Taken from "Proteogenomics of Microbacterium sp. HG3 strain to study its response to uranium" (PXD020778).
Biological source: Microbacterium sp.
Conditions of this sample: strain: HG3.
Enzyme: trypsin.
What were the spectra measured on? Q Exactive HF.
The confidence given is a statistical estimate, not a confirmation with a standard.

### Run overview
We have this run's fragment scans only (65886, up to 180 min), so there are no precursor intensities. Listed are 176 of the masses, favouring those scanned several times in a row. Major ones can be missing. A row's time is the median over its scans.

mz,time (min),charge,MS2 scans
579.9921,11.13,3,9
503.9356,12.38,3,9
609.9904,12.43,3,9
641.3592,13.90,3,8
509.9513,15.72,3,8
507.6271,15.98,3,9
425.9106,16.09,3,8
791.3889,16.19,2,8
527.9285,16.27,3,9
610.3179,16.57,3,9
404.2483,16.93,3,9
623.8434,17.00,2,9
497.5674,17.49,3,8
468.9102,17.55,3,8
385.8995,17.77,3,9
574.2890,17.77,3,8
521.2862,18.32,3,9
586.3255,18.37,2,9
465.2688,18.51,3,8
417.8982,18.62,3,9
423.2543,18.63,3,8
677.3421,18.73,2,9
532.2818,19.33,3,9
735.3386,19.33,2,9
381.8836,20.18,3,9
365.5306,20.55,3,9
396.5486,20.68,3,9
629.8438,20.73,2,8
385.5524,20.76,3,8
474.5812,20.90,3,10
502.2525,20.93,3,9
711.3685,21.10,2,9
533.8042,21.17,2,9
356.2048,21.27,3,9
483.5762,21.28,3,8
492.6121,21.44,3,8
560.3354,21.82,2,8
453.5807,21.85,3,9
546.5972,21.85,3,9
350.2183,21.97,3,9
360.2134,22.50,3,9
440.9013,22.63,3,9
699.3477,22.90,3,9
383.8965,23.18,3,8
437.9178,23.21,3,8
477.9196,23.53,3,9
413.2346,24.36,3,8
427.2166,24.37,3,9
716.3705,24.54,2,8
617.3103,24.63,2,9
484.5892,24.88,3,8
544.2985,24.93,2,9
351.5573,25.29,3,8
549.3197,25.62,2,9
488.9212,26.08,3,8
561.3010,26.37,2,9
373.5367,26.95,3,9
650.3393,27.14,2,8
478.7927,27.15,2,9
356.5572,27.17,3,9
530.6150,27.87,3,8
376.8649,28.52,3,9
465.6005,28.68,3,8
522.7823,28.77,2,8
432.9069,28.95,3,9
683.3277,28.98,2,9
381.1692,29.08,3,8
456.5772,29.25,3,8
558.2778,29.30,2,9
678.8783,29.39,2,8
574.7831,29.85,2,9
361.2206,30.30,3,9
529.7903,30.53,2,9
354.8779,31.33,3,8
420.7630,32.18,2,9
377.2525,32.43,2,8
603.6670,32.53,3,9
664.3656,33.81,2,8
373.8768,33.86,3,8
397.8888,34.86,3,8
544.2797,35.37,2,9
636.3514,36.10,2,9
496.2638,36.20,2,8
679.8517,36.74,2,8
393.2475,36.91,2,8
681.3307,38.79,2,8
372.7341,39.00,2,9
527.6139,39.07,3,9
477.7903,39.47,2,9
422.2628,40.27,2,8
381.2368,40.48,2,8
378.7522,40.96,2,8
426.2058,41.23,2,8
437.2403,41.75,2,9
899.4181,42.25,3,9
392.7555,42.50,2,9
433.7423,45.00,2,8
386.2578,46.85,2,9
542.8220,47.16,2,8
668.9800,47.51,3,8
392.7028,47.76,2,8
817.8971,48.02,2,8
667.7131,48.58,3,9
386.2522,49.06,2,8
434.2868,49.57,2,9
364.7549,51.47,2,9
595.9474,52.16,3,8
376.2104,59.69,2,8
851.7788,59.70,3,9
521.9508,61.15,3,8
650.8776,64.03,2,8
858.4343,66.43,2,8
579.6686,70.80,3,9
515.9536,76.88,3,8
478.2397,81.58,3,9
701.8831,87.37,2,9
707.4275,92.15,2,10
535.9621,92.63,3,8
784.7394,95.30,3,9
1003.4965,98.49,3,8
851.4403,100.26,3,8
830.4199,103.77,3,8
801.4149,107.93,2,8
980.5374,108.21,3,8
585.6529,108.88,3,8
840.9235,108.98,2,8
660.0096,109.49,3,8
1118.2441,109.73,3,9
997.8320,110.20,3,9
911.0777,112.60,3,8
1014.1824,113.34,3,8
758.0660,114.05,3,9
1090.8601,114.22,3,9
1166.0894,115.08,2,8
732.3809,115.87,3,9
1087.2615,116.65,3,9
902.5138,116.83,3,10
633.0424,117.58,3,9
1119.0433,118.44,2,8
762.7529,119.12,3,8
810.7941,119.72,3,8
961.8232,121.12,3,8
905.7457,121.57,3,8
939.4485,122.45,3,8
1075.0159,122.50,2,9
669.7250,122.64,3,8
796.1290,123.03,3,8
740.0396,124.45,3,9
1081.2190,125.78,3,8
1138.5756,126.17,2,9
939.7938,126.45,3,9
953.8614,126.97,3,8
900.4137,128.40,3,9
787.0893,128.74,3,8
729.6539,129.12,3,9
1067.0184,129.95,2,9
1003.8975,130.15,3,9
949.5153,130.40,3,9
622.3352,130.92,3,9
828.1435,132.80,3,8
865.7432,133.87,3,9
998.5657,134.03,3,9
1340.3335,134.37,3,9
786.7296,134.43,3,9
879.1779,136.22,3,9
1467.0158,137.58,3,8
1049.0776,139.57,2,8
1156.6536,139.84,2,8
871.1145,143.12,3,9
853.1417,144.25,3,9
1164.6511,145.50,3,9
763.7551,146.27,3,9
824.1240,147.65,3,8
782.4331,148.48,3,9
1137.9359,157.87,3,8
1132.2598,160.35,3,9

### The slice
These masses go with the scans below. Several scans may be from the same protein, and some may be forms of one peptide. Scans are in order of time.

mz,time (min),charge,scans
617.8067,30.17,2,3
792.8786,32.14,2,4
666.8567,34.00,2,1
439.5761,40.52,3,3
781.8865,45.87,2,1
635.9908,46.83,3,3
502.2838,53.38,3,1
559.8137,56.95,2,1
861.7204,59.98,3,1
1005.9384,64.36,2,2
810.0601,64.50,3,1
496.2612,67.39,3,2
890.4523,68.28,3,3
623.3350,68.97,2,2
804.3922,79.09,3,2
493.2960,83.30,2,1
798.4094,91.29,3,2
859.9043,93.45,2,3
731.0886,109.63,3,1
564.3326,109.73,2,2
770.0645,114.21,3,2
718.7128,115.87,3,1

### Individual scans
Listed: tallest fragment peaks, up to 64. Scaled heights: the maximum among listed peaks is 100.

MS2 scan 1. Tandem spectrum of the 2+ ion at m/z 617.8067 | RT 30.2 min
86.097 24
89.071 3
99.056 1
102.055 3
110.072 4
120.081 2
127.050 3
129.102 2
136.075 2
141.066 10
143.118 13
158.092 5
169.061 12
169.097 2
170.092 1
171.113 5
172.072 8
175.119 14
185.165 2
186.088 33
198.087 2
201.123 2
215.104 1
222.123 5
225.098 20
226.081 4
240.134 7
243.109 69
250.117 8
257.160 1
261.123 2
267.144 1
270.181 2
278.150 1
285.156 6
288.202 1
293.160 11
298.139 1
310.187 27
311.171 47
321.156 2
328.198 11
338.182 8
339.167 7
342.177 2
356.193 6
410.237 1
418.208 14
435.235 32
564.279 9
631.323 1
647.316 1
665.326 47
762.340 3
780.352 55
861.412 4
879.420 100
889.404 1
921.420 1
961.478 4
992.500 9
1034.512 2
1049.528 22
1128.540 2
Matches:
  ANGIVDTEPYR (confidence 99%)
From: phosphoserine transaminase (F6W70_04055, A0AAD3ZZJ2, Microbacterium maritypicum)
Assignments:
m/z 86.097: imm(L/I)
m/z 102.055: imm(E)
m/z 136.075: imm(Y)
m/z 143.118: int GI-CO
m/z 158.092: a2
m/z 169.061: b2-NH3
m/z 171.113: int GI
m/z 172.072: int NG
m/z 175.119: y1
m/z 186.088: b2
m/z 215.104: int VD
m/z 225.098: b3-H2O
m/z 226.081: b3-NH3
m/z 243.109: b3
m/z 261.123: int PY
m/z 270.181: int GIV
m/z 285.156: int NGI
m/z 321.156: y2-NH3
m/z 328.198: a4
m/z 338.182: y2
m/z 339.167: b4-NH3
m/z 356.193: b4
m/z 418.208: y3-NH3
m/z 435.235: y3
m/z 564.279: y4
m/z 647.316: y5-H2O
m/z 665.326: y5
m/z 762.340: y6-H2O
m/z 780.352: y6
m/z 861.412: y7-H2O
m/z 879.420: y7
m/z 992.500: y8
m/z 1049.528: y9

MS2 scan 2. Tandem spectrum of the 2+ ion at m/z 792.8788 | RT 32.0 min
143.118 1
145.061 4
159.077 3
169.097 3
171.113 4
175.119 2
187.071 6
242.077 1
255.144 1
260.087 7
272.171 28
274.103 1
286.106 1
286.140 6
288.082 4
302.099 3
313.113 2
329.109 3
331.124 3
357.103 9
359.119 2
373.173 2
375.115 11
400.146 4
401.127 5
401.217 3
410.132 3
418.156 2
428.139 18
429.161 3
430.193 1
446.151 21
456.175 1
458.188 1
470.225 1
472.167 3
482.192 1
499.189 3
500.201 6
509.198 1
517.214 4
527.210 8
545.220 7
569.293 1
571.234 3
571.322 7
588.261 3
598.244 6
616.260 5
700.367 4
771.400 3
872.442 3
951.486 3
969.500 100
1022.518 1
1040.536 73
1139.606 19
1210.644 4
Matches:
  SGDDAVAPTAEAVEPR (confidence 99%)
Assignments:
m/z 143.118: int AV-CO
m/z 145.061: b2
m/z 159.077: int DA-CO
m/z 169.097: int AP
m/z 171.113: int AV
m/z 175.119: y1
m/z 187.071: int DA
m/z 242.077: b3-H2O
m/z 255.144: y2-NH3
m/z 260.087: b3
m/z 272.171: y2
m/z 286.140: int DAV
m/z 288.082: int GDD
m/z 302.099: int DDA
m/z 357.103: b4-H2O
m/z 359.119: int GDDA
m/z 373.173: int TAEA
m/z 375.115: b4
m/z 401.217: y3
m/z 418.156: a5
m/z 428.139: b5-H2O
m/z 446.151: b5
m/z 470.225: int PTAEA
m/z 527.210: b6-H2O
m/z 545.220: b6
m/z 569.293: int PTAEAV
m/z 571.322: y5
m/z 588.261: a7
m/z 598.244: b7-H2O
m/z 616.260: b7
m/z 700.367: y6
m/z 771.400: y7
m/z 872.442: y8
m/z 951.486: y9-H2O
m/z 969.500: y9
m/z 1022.518: y10-H2O
m/z 1040.536: y10
m/z 1139.606: y11
m/z 1210.644: y12

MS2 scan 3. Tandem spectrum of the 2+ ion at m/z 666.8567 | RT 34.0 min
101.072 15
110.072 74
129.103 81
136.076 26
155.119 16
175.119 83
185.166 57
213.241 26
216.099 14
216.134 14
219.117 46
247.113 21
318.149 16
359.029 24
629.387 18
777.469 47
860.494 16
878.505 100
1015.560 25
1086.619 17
Matches:
  M[+15.9949]VAHTGFLLTAR (confidence 85%)
  M[+15.9949]VAHTGFLITAR (confidence 5%)
From: tRNA (Adenine-N1)-methyltransferase (NMQ05_09180, A0ACD4BB60, Microbacterium maritypicum)
Assignments, assuming the first:
m/z 110.072: imm(H)
m/z 175.119: y1
m/z 219.117: a2
m/z 247.113: b2
m/z 318.149: b3
m/z 777.469: y7
m/z 860.494: y8-H2O
m/z 878.505: y8
m/z 1015.560: y9
m/z 1086.619: y10

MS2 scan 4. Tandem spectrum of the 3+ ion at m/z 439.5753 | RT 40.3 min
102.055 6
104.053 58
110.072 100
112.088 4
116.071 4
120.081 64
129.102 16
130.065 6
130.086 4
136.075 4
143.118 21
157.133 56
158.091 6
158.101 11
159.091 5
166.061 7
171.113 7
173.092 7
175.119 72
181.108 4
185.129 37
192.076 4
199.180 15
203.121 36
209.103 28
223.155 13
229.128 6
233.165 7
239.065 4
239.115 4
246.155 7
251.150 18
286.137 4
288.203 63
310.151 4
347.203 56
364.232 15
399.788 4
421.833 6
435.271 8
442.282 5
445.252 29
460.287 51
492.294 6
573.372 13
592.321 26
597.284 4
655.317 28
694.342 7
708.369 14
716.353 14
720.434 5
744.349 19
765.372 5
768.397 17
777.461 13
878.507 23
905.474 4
Against scan 3, this peptide measures about 15.99 Da lighter. Recurring here: that scan's y1, y7 and y8.
Matches:
  MVAHTGFLLTAR (confidence 95%)
  MVAHTGFLITAR (confidence 5%)
From: tRNA (Adenine-N1)-methyltransferase (NMQ05_09180, A0ACD4BB60, Microbacterium maritypicum)
Assignments, assuming the first:
m/z 104.053: imm(M)
m/z 110.072: imm(H)
m/z 112.088: imm(R-NH3)
m/z 120.081: imm(F)
m/z 143.118: int VA-CO
m/z 158.091: y1-NH3
m/z 171.113: int VA
m/z 173.092: int TA
m/z 175.119: y1
m/z 181.108: int AH-CO
m/z 203.121: a2
m/z 209.103: int AH
m/z 229.128: y2-NH3
m/z 239.115: int HT
m/z 246.155: y2
m/z 310.151: int AHT
m/z 347.203: y3
m/z 442.282: y4-H2O
m/z 460.287: y4
m/z 573.372: y5
m/z 597.284: b6
m/z 716.353: a7
m/z 720.434: y6
m/z 744.349: b7
m/z 777.461: y7
m/z 878.507: y8

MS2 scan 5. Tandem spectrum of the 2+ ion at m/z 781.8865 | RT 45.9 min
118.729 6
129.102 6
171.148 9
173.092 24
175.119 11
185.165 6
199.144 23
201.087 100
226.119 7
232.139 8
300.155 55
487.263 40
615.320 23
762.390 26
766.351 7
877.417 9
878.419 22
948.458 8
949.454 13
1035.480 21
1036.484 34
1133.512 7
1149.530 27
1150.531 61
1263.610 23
Matches:
  IERESADAEASKEK (confidence 90%)
  AEVLNSADFGAPQSR as its M+1 isotope (confidence 5%)
From: DNA repair ATPase (MTE01_15880, A0A4Y3QLT6, Microbacterium testaceum)
Assignments, assuming the first:
m/z 129.102: y1-H2O
m/z 762.390: y7
m/z 877.417: y8
m/z 948.458: y9
m/z 1035.480: y10

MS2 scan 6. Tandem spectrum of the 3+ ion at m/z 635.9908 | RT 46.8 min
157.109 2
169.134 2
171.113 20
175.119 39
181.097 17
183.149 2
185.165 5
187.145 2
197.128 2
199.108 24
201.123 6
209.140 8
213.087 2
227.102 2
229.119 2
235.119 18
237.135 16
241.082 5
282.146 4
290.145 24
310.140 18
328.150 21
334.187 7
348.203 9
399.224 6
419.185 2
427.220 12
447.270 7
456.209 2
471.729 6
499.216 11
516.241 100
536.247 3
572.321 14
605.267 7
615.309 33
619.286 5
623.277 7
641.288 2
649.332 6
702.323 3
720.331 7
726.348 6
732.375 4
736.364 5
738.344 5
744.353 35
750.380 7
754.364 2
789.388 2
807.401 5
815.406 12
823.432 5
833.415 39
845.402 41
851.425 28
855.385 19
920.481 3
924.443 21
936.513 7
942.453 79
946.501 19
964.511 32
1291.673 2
Matches:
  LPHVSDTTLPTEVPEDR (confidence 99%)
Assignments:
m/z 157.109: y1-H2O
m/z 169.134: int VP-CO
m/z 171.113: int PT-CO
m/z 175.119: y1
m/z 181.097: int PT-H2O
m/z 183.149: a2
m/z 197.128: int VP
m/z 199.108: int PT
m/z 201.123: int EV-CO
m/z 209.140: int HV-CO
m/z 227.102: int PE
m/z 229.119: int EV
m/z 235.119: int PH
m/z 237.135: int HV
m/z 290.145: y2
m/z 310.140: int PTE-H2O
m/z 328.150: int PTE
m/z 334.187: int PHV
m/z 348.203: b3
m/z 419.185: y3
m/z 427.220: int PTEV
m/z 447.270: b4
m/z 471.729: y8++
m/z 499.216: y4-NH3
m/z 516.241: y4
m/z 536.247: int PHVSD
m/z 615.309: y5
m/z 649.332: b6
m/z 726.348: y6-H2O
m/z 732.375: b7-H2O
m/z 744.353: y6
m/z 750.380: b7
m/z 823.432: a8
m/z 833.415: b8-H2O
m/z 845.402: y7
m/z 851.425: b8
m/z 924.443: y8-H2O
m/z 936.513: a9
m/z 942.453: y8
m/z 946.501: b9-H2O
m/z 964.511: b9

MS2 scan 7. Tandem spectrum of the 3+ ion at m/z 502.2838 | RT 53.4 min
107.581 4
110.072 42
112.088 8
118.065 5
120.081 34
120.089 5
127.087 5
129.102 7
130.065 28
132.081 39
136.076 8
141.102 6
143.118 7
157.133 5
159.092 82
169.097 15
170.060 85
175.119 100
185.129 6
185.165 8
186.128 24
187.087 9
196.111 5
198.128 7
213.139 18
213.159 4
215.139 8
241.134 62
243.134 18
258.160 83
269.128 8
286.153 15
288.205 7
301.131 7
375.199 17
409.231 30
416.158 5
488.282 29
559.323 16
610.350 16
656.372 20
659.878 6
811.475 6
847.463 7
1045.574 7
Matches:
  WVLELGLREPHR (confidence 90%)
From: HSP90 family protein (F6W70_03250, A0AAD3X503, Microbacterium maritypicum)
Assignments:
m/z 110.072: imm(H)
m/z 112.088: imm(R-NH3)
m/z 159.092: imm(W)
m/z 175.119: y1
m/z 185.165: int VL-CO
m/z 213.159: int VL
m/z 215.139: int LE-CO
m/z 243.134: int LE
m/z 258.160: a2
m/z 286.153: b2
m/z 409.231: y3
m/z 610.350: y10++
m/z 659.878: y11++
m/z 811.475: b7
m/z 847.463: y7-NH3
Apparently also in the isolation window: IDYHFATPALAER/3 at m/z 501.92, with y3 375.199, y4 488.282, y5 559.323, y6 656.372

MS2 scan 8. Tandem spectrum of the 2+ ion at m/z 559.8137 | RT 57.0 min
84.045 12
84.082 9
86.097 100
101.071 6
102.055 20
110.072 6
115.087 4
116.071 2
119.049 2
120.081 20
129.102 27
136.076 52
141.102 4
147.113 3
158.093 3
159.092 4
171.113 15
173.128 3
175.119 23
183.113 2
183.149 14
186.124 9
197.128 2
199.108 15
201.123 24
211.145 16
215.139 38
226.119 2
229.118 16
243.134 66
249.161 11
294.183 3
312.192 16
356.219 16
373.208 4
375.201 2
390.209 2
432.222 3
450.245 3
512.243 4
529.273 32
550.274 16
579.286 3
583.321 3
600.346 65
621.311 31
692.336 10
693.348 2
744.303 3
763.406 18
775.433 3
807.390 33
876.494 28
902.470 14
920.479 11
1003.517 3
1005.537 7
Matches:
  IELYPLSQR (confidence 99%)
Assignments:
m/z 84.045: imm(E-H2O)
m/z 86.097: imm(L/I)
m/z 101.071: imm(Q)
m/z 102.055: imm(E)
m/z 136.076: imm(Y)
m/z 158.093: y1-NH3
m/z 173.128: int LS-CO
m/z 175.119: y1
m/z 183.113: int LS-H2O
m/z 183.149: int PL-CO
m/z 201.123: int LS
m/z 211.145: int PL
m/z 215.139: a2
m/z 243.134: b2
m/z 356.219: b3
m/z 373.208: y6-H2O++
m/z 390.209: y3
m/z 583.321: y5-NH3
m/z 600.346: y5
m/z 763.406: y6
m/z 876.494: y7
m/z 1005.537: y8

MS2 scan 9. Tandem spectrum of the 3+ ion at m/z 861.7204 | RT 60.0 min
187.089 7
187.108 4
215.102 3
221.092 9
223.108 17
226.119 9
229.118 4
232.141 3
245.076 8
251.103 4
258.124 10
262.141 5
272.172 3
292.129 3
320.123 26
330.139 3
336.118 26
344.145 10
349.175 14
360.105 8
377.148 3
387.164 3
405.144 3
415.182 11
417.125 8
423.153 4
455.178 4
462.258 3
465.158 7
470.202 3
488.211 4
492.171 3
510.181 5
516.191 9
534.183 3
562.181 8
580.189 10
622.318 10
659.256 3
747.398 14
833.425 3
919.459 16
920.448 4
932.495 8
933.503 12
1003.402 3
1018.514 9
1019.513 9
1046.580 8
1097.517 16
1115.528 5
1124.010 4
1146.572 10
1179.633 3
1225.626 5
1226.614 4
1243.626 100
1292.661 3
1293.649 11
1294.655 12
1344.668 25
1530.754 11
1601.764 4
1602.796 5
Matches:
  SSYGDEDVEAWTPGAVGDREISDK (confidence 98%)
From: tRNA (Adenine-N1)-methyltransferase (NMQ05_09180, A0ACD4BB60, Microbacterium maritypicum)
Assignments:
m/z 187.108: int DV-CO
m/z 215.102: int DV
m/z 221.092: int YG
m/z 223.108: int SY-CO
m/z 226.119: int PGA
m/z 229.118: int VE
m/z 245.076: int DE
m/z 251.103: int SY
m/z 258.124: int AW
m/z 262.141: y2
m/z 320.123: b3-H2O
m/z 336.118: int YGD
m/z 344.145: int EDV
m/z 349.175: y3
m/z 360.105: int DED
m/z 377.148: b4-H2O
m/z 387.164: int EAW
m/z 415.182: int DVEA
m/z 417.125: int GDED
m/z 423.153: int SYGD
m/z 462.258: y4
m/z 465.158: int YGDE
m/z 488.211: int EAWT
m/z 492.171: b5-H2O
m/z 510.181: b5
m/z 622.318: y12++
m/z 747.398: y6
m/z 919.459: y8
m/z 1018.514: y9
m/z 1019.513: y9 iso1
m/z 1146.572: y11
m/z 1225.626: y12-H2O
m/z 1226.614: y12-NH3
m/z 1243.626: y12
m/z 1344.668: y13
m/z 1530.754: y14
m/z 1601.764: y15

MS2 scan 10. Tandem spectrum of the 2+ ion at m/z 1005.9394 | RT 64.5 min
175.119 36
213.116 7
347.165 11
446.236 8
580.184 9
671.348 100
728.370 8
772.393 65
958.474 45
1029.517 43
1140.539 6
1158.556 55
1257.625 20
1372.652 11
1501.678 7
Relative to scan 9, the neutral mass is about 572.28 Da lighter. Moved by the same mass: scan 9's y6 to 175.119 (y1 here), y9 to 446.236 (y4 here), y12 to 671.348 (y7 here), y13 to 772.393 (y8 here), y14 to 958.474 (y9 here).
Matches:
  SSYGDEDVEAWTPGAVGDR (confidence 99%)
From: tRNA (Adenine-N1)-methyltransferase (NMQ05_09180, A0ACD4BB60, Microbacterium maritypicum)
Assignments:
m/z 175.119: y1
m/z 347.165: y3
m/z 446.236: y4
m/z 671.348: y7
m/z 772.393: y8
m/z 958.474: y9
m/z 1029.517: y10
m/z 1140.539: y11-H2O
m/z 1158.556: y11
m/z 1257.625: y12
m/z 1372.652: y13

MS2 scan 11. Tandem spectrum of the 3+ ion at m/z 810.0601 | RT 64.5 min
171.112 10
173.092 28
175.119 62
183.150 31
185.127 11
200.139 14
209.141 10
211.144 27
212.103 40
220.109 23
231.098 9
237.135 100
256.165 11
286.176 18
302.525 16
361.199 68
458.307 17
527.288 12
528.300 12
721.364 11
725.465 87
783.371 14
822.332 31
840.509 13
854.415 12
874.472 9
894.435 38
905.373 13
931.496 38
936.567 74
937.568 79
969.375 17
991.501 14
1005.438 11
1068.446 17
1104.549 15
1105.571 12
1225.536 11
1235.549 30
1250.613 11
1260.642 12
Matches:
  TEPLHSSAAPLVGVVM[+15.9949]GSDSDWR as its M+1 isotope (confidence 90%)
Assignments:
m/z 175.119: y1
m/z 231.098: b2
m/z 256.165: int VGV
m/z 361.199: y2
m/z 822.332: y7
m/z 894.435: b9
m/z 905.373: y8-CH4SO
m/z 969.375: y8
m/z 991.501: b10
m/z 1068.446: y9
m/z 1260.642: b13

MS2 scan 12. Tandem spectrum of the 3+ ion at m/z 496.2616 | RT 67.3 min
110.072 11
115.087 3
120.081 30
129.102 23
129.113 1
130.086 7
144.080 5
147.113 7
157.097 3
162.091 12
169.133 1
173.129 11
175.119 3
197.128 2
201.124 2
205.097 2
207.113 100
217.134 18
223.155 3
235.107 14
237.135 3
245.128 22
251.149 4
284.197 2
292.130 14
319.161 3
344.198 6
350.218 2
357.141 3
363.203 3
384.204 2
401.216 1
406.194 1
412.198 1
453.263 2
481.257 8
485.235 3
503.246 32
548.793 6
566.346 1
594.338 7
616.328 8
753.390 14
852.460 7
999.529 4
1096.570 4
Matches:
  SFGVPFVHIPSGDK (confidence 99%)
From: Formyltetrahydrofolate deformylase (purU, A0ACD4B4R7, Microbacterium maritypicum)
Assignments:
m/z 110.072: imm(H)
m/z 120.081: imm(F)
m/z 129.102: y1-H2O
m/z 130.086: y1-NH3
m/z 147.113: y1
m/z 157.097: int GV
m/z 169.133: int VP-CO
m/z 197.128: int VP
m/z 205.097: int FG
m/z 207.113: a2
m/z 217.134: int PF-CO
m/z 223.155: int HI-CO
m/z 235.107: b2
m/z 237.135: int VH
m/z 245.128: int PF
m/z 251.149: int HI
m/z 292.130: b3
m/z 319.161: y3
m/z 344.198: int VPF
m/z 350.218: int VHI
m/z 357.141: int PSGD
m/z 384.204: int FVH
m/z 401.216: int FGVP
m/z 406.194: y4
m/z 481.257: int PFVH
m/z 485.235: y5-H2O
m/z 503.246: y5
m/z 548.793: y10++
m/z 594.338: int PFVHI
m/z 616.328: y6
m/z 753.390: y7
m/z 852.460: y8
m/z 999.529: y9
m/z 1096.570: y10

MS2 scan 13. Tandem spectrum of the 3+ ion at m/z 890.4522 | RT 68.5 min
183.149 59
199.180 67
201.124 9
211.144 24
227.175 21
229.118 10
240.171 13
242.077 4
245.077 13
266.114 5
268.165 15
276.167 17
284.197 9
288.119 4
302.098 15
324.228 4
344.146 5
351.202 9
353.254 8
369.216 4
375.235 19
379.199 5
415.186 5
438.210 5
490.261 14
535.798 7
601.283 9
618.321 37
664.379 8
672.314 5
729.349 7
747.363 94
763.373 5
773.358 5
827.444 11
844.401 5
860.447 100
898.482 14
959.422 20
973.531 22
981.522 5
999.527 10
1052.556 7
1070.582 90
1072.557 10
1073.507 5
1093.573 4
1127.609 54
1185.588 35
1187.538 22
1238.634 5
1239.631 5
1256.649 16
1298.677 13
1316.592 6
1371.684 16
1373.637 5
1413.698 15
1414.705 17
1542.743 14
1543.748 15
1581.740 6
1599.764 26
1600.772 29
Matches:
  LIGATAHYATADLDEGPIIEQDVTR (confidence 99%)
From: Formyltetrahydrofolate deformylase (purU, A0ACD4B4R7, Microbacterium maritypicum)
Assignments:
m/z 183.149: int PI-CO
m/z 199.180: a2
m/z 201.124: int VT
m/z 211.144: int PI
m/z 227.175: b2
m/z 229.118: int DL
m/z 245.077: int DE
m/z 268.165: int GPI
m/z 276.167: y2
m/z 284.197: b3
m/z 288.119: int TAD
m/z 302.098: int DEG
m/z 324.228: int PII
m/z 344.146: int DLD
m/z 375.235: y3
m/z 490.261: y4
m/z 535.798: y9++
m/z 618.321: y5
m/z 664.379: b7
m/z 729.349: y6-H2O
m/z 747.363: y6
m/z 827.444: b8
m/z 860.447: y7
m/z 898.482: b9
m/z 973.531: y8
m/z 981.522: b10-H2O
m/z 999.527: b10
m/z 1052.556: b11-H2O
m/z 1127.609: y10
m/z 1185.588: b12
m/z 1238.634: y11-H2O
m/z 1239.631: y11-NH3
m/z 1256.649: y11
m/z 1298.677: b13
m/z 1371.684: y12
m/z 1413.698: b14
m/z 1414.705: b14 iso1
m/z 1542.743: b15
m/z 1543.748: b15 iso1
m/z 1581.740: b16-H2O
m/z 1599.764: b16
m/z 1600.772: b16 iso1

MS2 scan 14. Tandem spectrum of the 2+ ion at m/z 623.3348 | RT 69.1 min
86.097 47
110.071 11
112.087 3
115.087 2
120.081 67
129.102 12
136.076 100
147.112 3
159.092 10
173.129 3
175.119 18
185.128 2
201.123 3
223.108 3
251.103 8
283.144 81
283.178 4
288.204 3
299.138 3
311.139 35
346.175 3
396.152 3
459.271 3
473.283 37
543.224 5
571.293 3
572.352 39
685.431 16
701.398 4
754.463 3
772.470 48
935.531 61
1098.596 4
Matches:
  FYYSIVGAVAR (confidence 99%)
Assignments:
m/z 86.097: imm(L/I)
m/z 112.087: imm(R-NH3)
m/z 120.081: imm(F)
m/z 136.076: imm(Y)
m/z 173.129: int SI-CO
m/z 175.119: y1
m/z 201.123: int SI
m/z 223.108: int YS-CO
m/z 251.103: int YS
m/z 283.144: a2
m/z 311.139: b2
m/z 473.283: y5
m/z 543.224: b4-H2O
m/z 572.352: y6
m/z 685.431: y7
m/z 754.463: y8-H2O
m/z 772.470: y8
m/z 935.531: y9
m/z 1098.596: y10

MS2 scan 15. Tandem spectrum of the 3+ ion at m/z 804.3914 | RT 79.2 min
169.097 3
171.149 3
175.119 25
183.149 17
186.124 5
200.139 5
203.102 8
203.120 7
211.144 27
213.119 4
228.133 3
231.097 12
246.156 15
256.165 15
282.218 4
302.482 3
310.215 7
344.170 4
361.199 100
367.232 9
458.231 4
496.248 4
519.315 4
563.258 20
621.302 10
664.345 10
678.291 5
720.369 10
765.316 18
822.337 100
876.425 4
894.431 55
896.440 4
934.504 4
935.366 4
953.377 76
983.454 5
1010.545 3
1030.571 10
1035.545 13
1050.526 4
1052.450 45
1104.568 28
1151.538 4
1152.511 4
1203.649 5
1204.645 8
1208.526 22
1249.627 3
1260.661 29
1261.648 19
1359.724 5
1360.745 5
Matches:
  TEPLHSSAAPLVGVVMGSDSDWR (confidence 99%)
Assignments:
m/z 169.097: int AP
m/z 175.119: y1
m/z 183.149: int PL-CO
m/z 203.102: a2
m/z 211.144: int PL
m/z 231.097: b2
m/z 256.165: int VGV
m/z 310.215: int PLV
m/z 344.170: y2-NH3
m/z 361.199: y2
m/z 367.232: int PLVG
m/z 496.248: b10++
m/z 563.258: y4
m/z 678.291: y5
m/z 765.316: y6
m/z 822.337: y7
m/z 876.425: b9-H2O
m/z 894.431: b9
m/z 935.366: y8-H2O
m/z 953.377: y8
m/z 1052.450: y9
m/z 1104.568: b11
m/z 1203.649: b12
m/z 1208.526: y11
m/z 1260.661: b13
m/z 1359.724: b14
Apparently also in the isolation window: SGLTDVTTLVYPDAR/2 at m/z 804.42, with y2 246.156, y5 621.302, y6 720.369, y8 934.504, y9 1035.545

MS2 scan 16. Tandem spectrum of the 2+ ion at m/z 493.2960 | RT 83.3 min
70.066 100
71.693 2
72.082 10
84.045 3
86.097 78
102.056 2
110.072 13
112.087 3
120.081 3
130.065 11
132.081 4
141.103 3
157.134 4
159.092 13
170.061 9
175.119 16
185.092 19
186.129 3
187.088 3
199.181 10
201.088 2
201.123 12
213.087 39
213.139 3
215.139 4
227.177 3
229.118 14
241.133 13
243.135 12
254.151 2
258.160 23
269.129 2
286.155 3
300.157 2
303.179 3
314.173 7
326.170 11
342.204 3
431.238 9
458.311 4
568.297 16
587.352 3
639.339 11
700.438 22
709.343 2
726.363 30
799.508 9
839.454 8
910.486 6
Matches:
  WVLELGLR (confidence 99%)
From: HSP90 family protein (F6W70_03250, A0AAD3X503, Microbacterium maritypicum)
Assignments:
m/z 72.082: imm(V)
m/z 84.045: imm(E-H2O)
m/z 86.097: imm(L/I)
m/z 102.056: imm(E)
m/z 112.087: imm(R-NH3)
m/z 159.092: imm(W)
m/z 175.119: y1
m/z 258.160: a2
m/z 286.155: b2
m/z 300.157: int ELG
m/z 342.204: int VLE
m/z 458.311: y4
m/z 587.352: y5
m/z 700.438: y6
m/z 799.508: y7

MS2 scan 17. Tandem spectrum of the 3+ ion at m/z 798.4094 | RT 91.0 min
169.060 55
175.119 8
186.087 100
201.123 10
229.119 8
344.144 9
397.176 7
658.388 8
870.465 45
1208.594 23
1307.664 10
Matches:
  GQLDIDITMVVSNHPDLAEAVR (confidence 90%)
From: Formyltetrahydrofolate deformylase (purU, A0ACD4B4R7, Microbacterium maritypicum)
Assignments:
m/z 169.060: b2-NH3
m/z 175.119: y1
m/z 186.087: b2
m/z 201.123: int LD-CO
m/z 229.119: int LD
m/z 344.144: int DID
m/z 397.176: b4-NH3
m/z 658.388: y6
m/z 870.465: y8
m/z 1208.594: y11
m/z 1307.664: y12

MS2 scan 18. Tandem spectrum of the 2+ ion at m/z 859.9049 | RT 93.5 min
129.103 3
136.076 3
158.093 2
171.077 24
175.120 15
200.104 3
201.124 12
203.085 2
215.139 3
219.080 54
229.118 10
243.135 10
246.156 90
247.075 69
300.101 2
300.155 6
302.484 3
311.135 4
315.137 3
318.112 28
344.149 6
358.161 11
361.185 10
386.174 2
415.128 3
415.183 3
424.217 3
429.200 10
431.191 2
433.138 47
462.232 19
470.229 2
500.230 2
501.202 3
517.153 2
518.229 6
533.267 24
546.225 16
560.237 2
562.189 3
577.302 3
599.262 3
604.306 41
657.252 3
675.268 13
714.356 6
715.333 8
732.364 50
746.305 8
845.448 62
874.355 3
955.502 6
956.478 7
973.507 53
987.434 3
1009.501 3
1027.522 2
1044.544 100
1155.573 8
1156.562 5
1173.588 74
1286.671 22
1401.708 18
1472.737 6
Matches:
  DMADLEAQLQAATDAR (confidence 99%)
Assignments:
m/z 158.093: y1-NH3
m/z 175.120: y1
m/z 200.104: int AQ
m/z 201.124: int DL-CO
m/z 203.085: int MA
m/z 215.139: int LE-CO
m/z 219.080: a2
m/z 229.118: int DL
m/z 243.135: int LE
m/z 246.156: y2
m/z 247.075: b2
m/z 300.101: b3-H2O
m/z 300.155: int ADL
m/z 318.112: b3
m/z 358.161: int DLE
m/z 361.185: y3
m/z 415.128: b4-H2O
m/z 429.200: int ADLE
m/z 433.138: b4
m/z 462.232: y4
m/z 518.229: a5
m/z 533.267: y5
m/z 546.225: b5
m/z 604.306: y6
m/z 657.252: b6-H2O
m/z 675.268: b6
m/z 714.356: y7-H2O
m/z 715.333: y7-NH3
m/z 732.364: y7
m/z 746.305: b7
m/z 845.448: y8
m/z 874.355: b8
m/z 955.502: y9-H2O
m/z 956.478: y9-NH3
m/z 973.507: y9
m/z 1027.522: y10-NH3
m/z 1044.544: y10
m/z 1155.573: y11-H2O
m/z 1156.562: y11-NH3
m/z 1173.588: y11
m/z 1286.671: y12
m/z 1401.708: y13
m/z 1472.737: y14

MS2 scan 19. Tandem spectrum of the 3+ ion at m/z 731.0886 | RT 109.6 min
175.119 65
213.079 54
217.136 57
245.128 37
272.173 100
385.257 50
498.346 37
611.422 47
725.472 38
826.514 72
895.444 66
Matches:
  TMQVNHLAPFLLTNLLLPR (confidence 90%)
Assignments:
m/z 175.119: y1
m/z 217.136: int PF-CO
m/z 245.128: int PF
m/z 272.173: y2
m/z 385.257: y3
m/z 498.346: y4
m/z 611.422: y5
m/z 725.472: y6
m/z 826.514: y7
m/z 895.444: b8

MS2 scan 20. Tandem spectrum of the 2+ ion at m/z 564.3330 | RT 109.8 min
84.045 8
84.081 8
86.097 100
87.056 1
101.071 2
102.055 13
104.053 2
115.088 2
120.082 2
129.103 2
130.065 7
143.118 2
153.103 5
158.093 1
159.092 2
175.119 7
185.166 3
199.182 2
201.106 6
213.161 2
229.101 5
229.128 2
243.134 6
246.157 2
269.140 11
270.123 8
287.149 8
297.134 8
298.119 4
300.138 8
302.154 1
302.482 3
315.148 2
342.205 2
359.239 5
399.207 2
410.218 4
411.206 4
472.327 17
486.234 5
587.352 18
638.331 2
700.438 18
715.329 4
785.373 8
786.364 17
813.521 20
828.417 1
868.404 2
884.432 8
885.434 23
Matches:
  QWLLDLLAR (confidence 99%)
Assignments:
m/z 84.045: imm(Q-NH3)
m/z 86.097: imm(L/I)
m/z 101.071: a1
m/z 158.093: y1-NH3
m/z 159.092: imm(W)
m/z 175.119: y1
m/z 229.128: y2-NH3
m/z 246.157: y2
m/z 287.149: a2
m/z 297.134: b2-H2O
m/z 298.119: b2-NH3
m/z 315.148: b2
m/z 342.205: y6-NH3++
m/z 359.239: y3
m/z 410.218: b3-H2O
m/z 411.206: b3-NH3
m/z 472.327: y4
m/z 587.352: y5
m/z 638.331: b5-H2O
m/z 700.438: y6
m/z 813.521: y7

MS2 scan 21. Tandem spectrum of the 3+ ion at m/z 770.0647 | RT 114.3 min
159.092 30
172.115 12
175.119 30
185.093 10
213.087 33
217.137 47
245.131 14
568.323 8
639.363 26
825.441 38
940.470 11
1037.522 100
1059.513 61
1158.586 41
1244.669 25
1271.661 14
Matches:
  MLLSERVDDVLPDWAFFVR (confidence 99%)
From: HSP90 family protein (F6W70_03250, A0AAD3X503, Microbacterium maritypicum)
Assignments:
m/z 159.092: imm(W)
m/z 175.119: y1
m/z 185.093: int PD-CO
m/z 213.087: int PD
m/z 217.137: a2
m/z 245.131: b2
m/z 568.323: y4
m/z 639.363: y5
m/z 825.441: y6
m/z 940.470: y7
m/z 1037.522: y8
m/z 1059.513: b9
m/z 1158.586: b10
m/z 1271.661: b11

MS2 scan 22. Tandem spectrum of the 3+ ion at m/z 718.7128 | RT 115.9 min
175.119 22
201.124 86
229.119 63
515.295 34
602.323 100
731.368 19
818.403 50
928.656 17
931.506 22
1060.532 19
Matches:
  DLLGASPLDVIELSEPATGTR (confidence 90%)
From: HSP90 family protein (F6W70_03250, A0AAD3X503, Microbacterium maritypicum)
Assignments:
m/z 175.119: y1
m/z 201.124: a2
m/z 229.119: b2
m/z 602.323: y6
m/z 731.368: y7
m/z 818.403: y8
m/z 1060.532: y10

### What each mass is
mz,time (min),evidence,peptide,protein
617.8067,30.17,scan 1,ANGIVDTEPYR,phosphoserine transaminase (A0AAD3ZZJ2)
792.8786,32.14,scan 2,SGDDAVAPTAEAVEPR,-
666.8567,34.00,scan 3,M[+15.9949]VAHTGFLLTAR,tRNA (Adenine-N1)-methyltransferase (A0ACD4BB60)
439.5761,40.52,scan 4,MVAHTGFLLTAR,tRNA (Adenine-N1)-methyltransferase (A0ACD4BB60)
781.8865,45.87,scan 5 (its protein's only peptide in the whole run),IERESADAEASKEK,DNA repair ATPase (A0A4Y3QLT6) (rests on one peptide)
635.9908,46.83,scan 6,LPHVSDTTLPTEVPEDR,-
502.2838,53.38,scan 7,WVLELGLREPHR,HSP90 family protein (A0AAD3X503)
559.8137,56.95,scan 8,IELYPLSQR,-
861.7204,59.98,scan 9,SSYGDEDVEAWTPGAVGDREISDK,tRNA (Adenine-N1)-methyltransferase (A0ACD4BB60)
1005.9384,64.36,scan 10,SSYGDEDVEAWTPGAVGDR,tRNA (Adenine-N1)-methyltransferase (A0ACD4BB60)
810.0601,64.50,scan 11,TEPLHSSAAPLVGVVM[+15.9949]GSDSDWR as its M+1 isotope,-
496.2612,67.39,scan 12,SFGVPFVHIPSGDK,purU
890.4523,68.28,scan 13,LIGATAHYATADLDEGPIIEQDVTR,purU
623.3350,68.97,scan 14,FYYSIVGAVAR,-
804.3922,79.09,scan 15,TEPLHSSAAPLVGVVMGSDSDWR,-
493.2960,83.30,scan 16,WVLELGLR,HSP90 family protein (A0AAD3X503)
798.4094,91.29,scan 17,GQLDIDITMVVSNHPDLAEAVR,purU
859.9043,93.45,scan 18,DMADLEAQLQAATDAR,-
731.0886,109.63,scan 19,TMQVNHLAPFLLTNLLLPR,-
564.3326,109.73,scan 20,QWLLDLLAR,-
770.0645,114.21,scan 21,MLLSERVDDVLPDWAFFVR,HSP90 family protein (A0AAD3X503)
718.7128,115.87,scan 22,DLLGASPLDVIELSEPATGTR,HSP90 family protein (A0AAD3X503)

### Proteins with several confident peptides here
- Scans 3, 4, 9 and 10: 3 peptides of tRNA (Adenine-N1)-methyltransferase (NMQ05_09180, A0ACD4BB60, Microbacterium maritypicum). These scans cover residues 257-268 and 286-309 of its 339 residues.
- Scans 7, 16, 21 and 22: 4 peptides of HSP90 family protein (F6W70_03250, A0AAD3X503, Microbacterium maritypicum). These scans cover residues 232-252, 277-295 and 332-343 of its 614 residues.
- Scans 12, 13 and 17: 3 peptides of Formyltetrahydrofolate deformylase (purU, A0ACD4B4R7, Microbacterium maritypicum). These scans cover residues 114-149 and 215-239 of its 283 residues.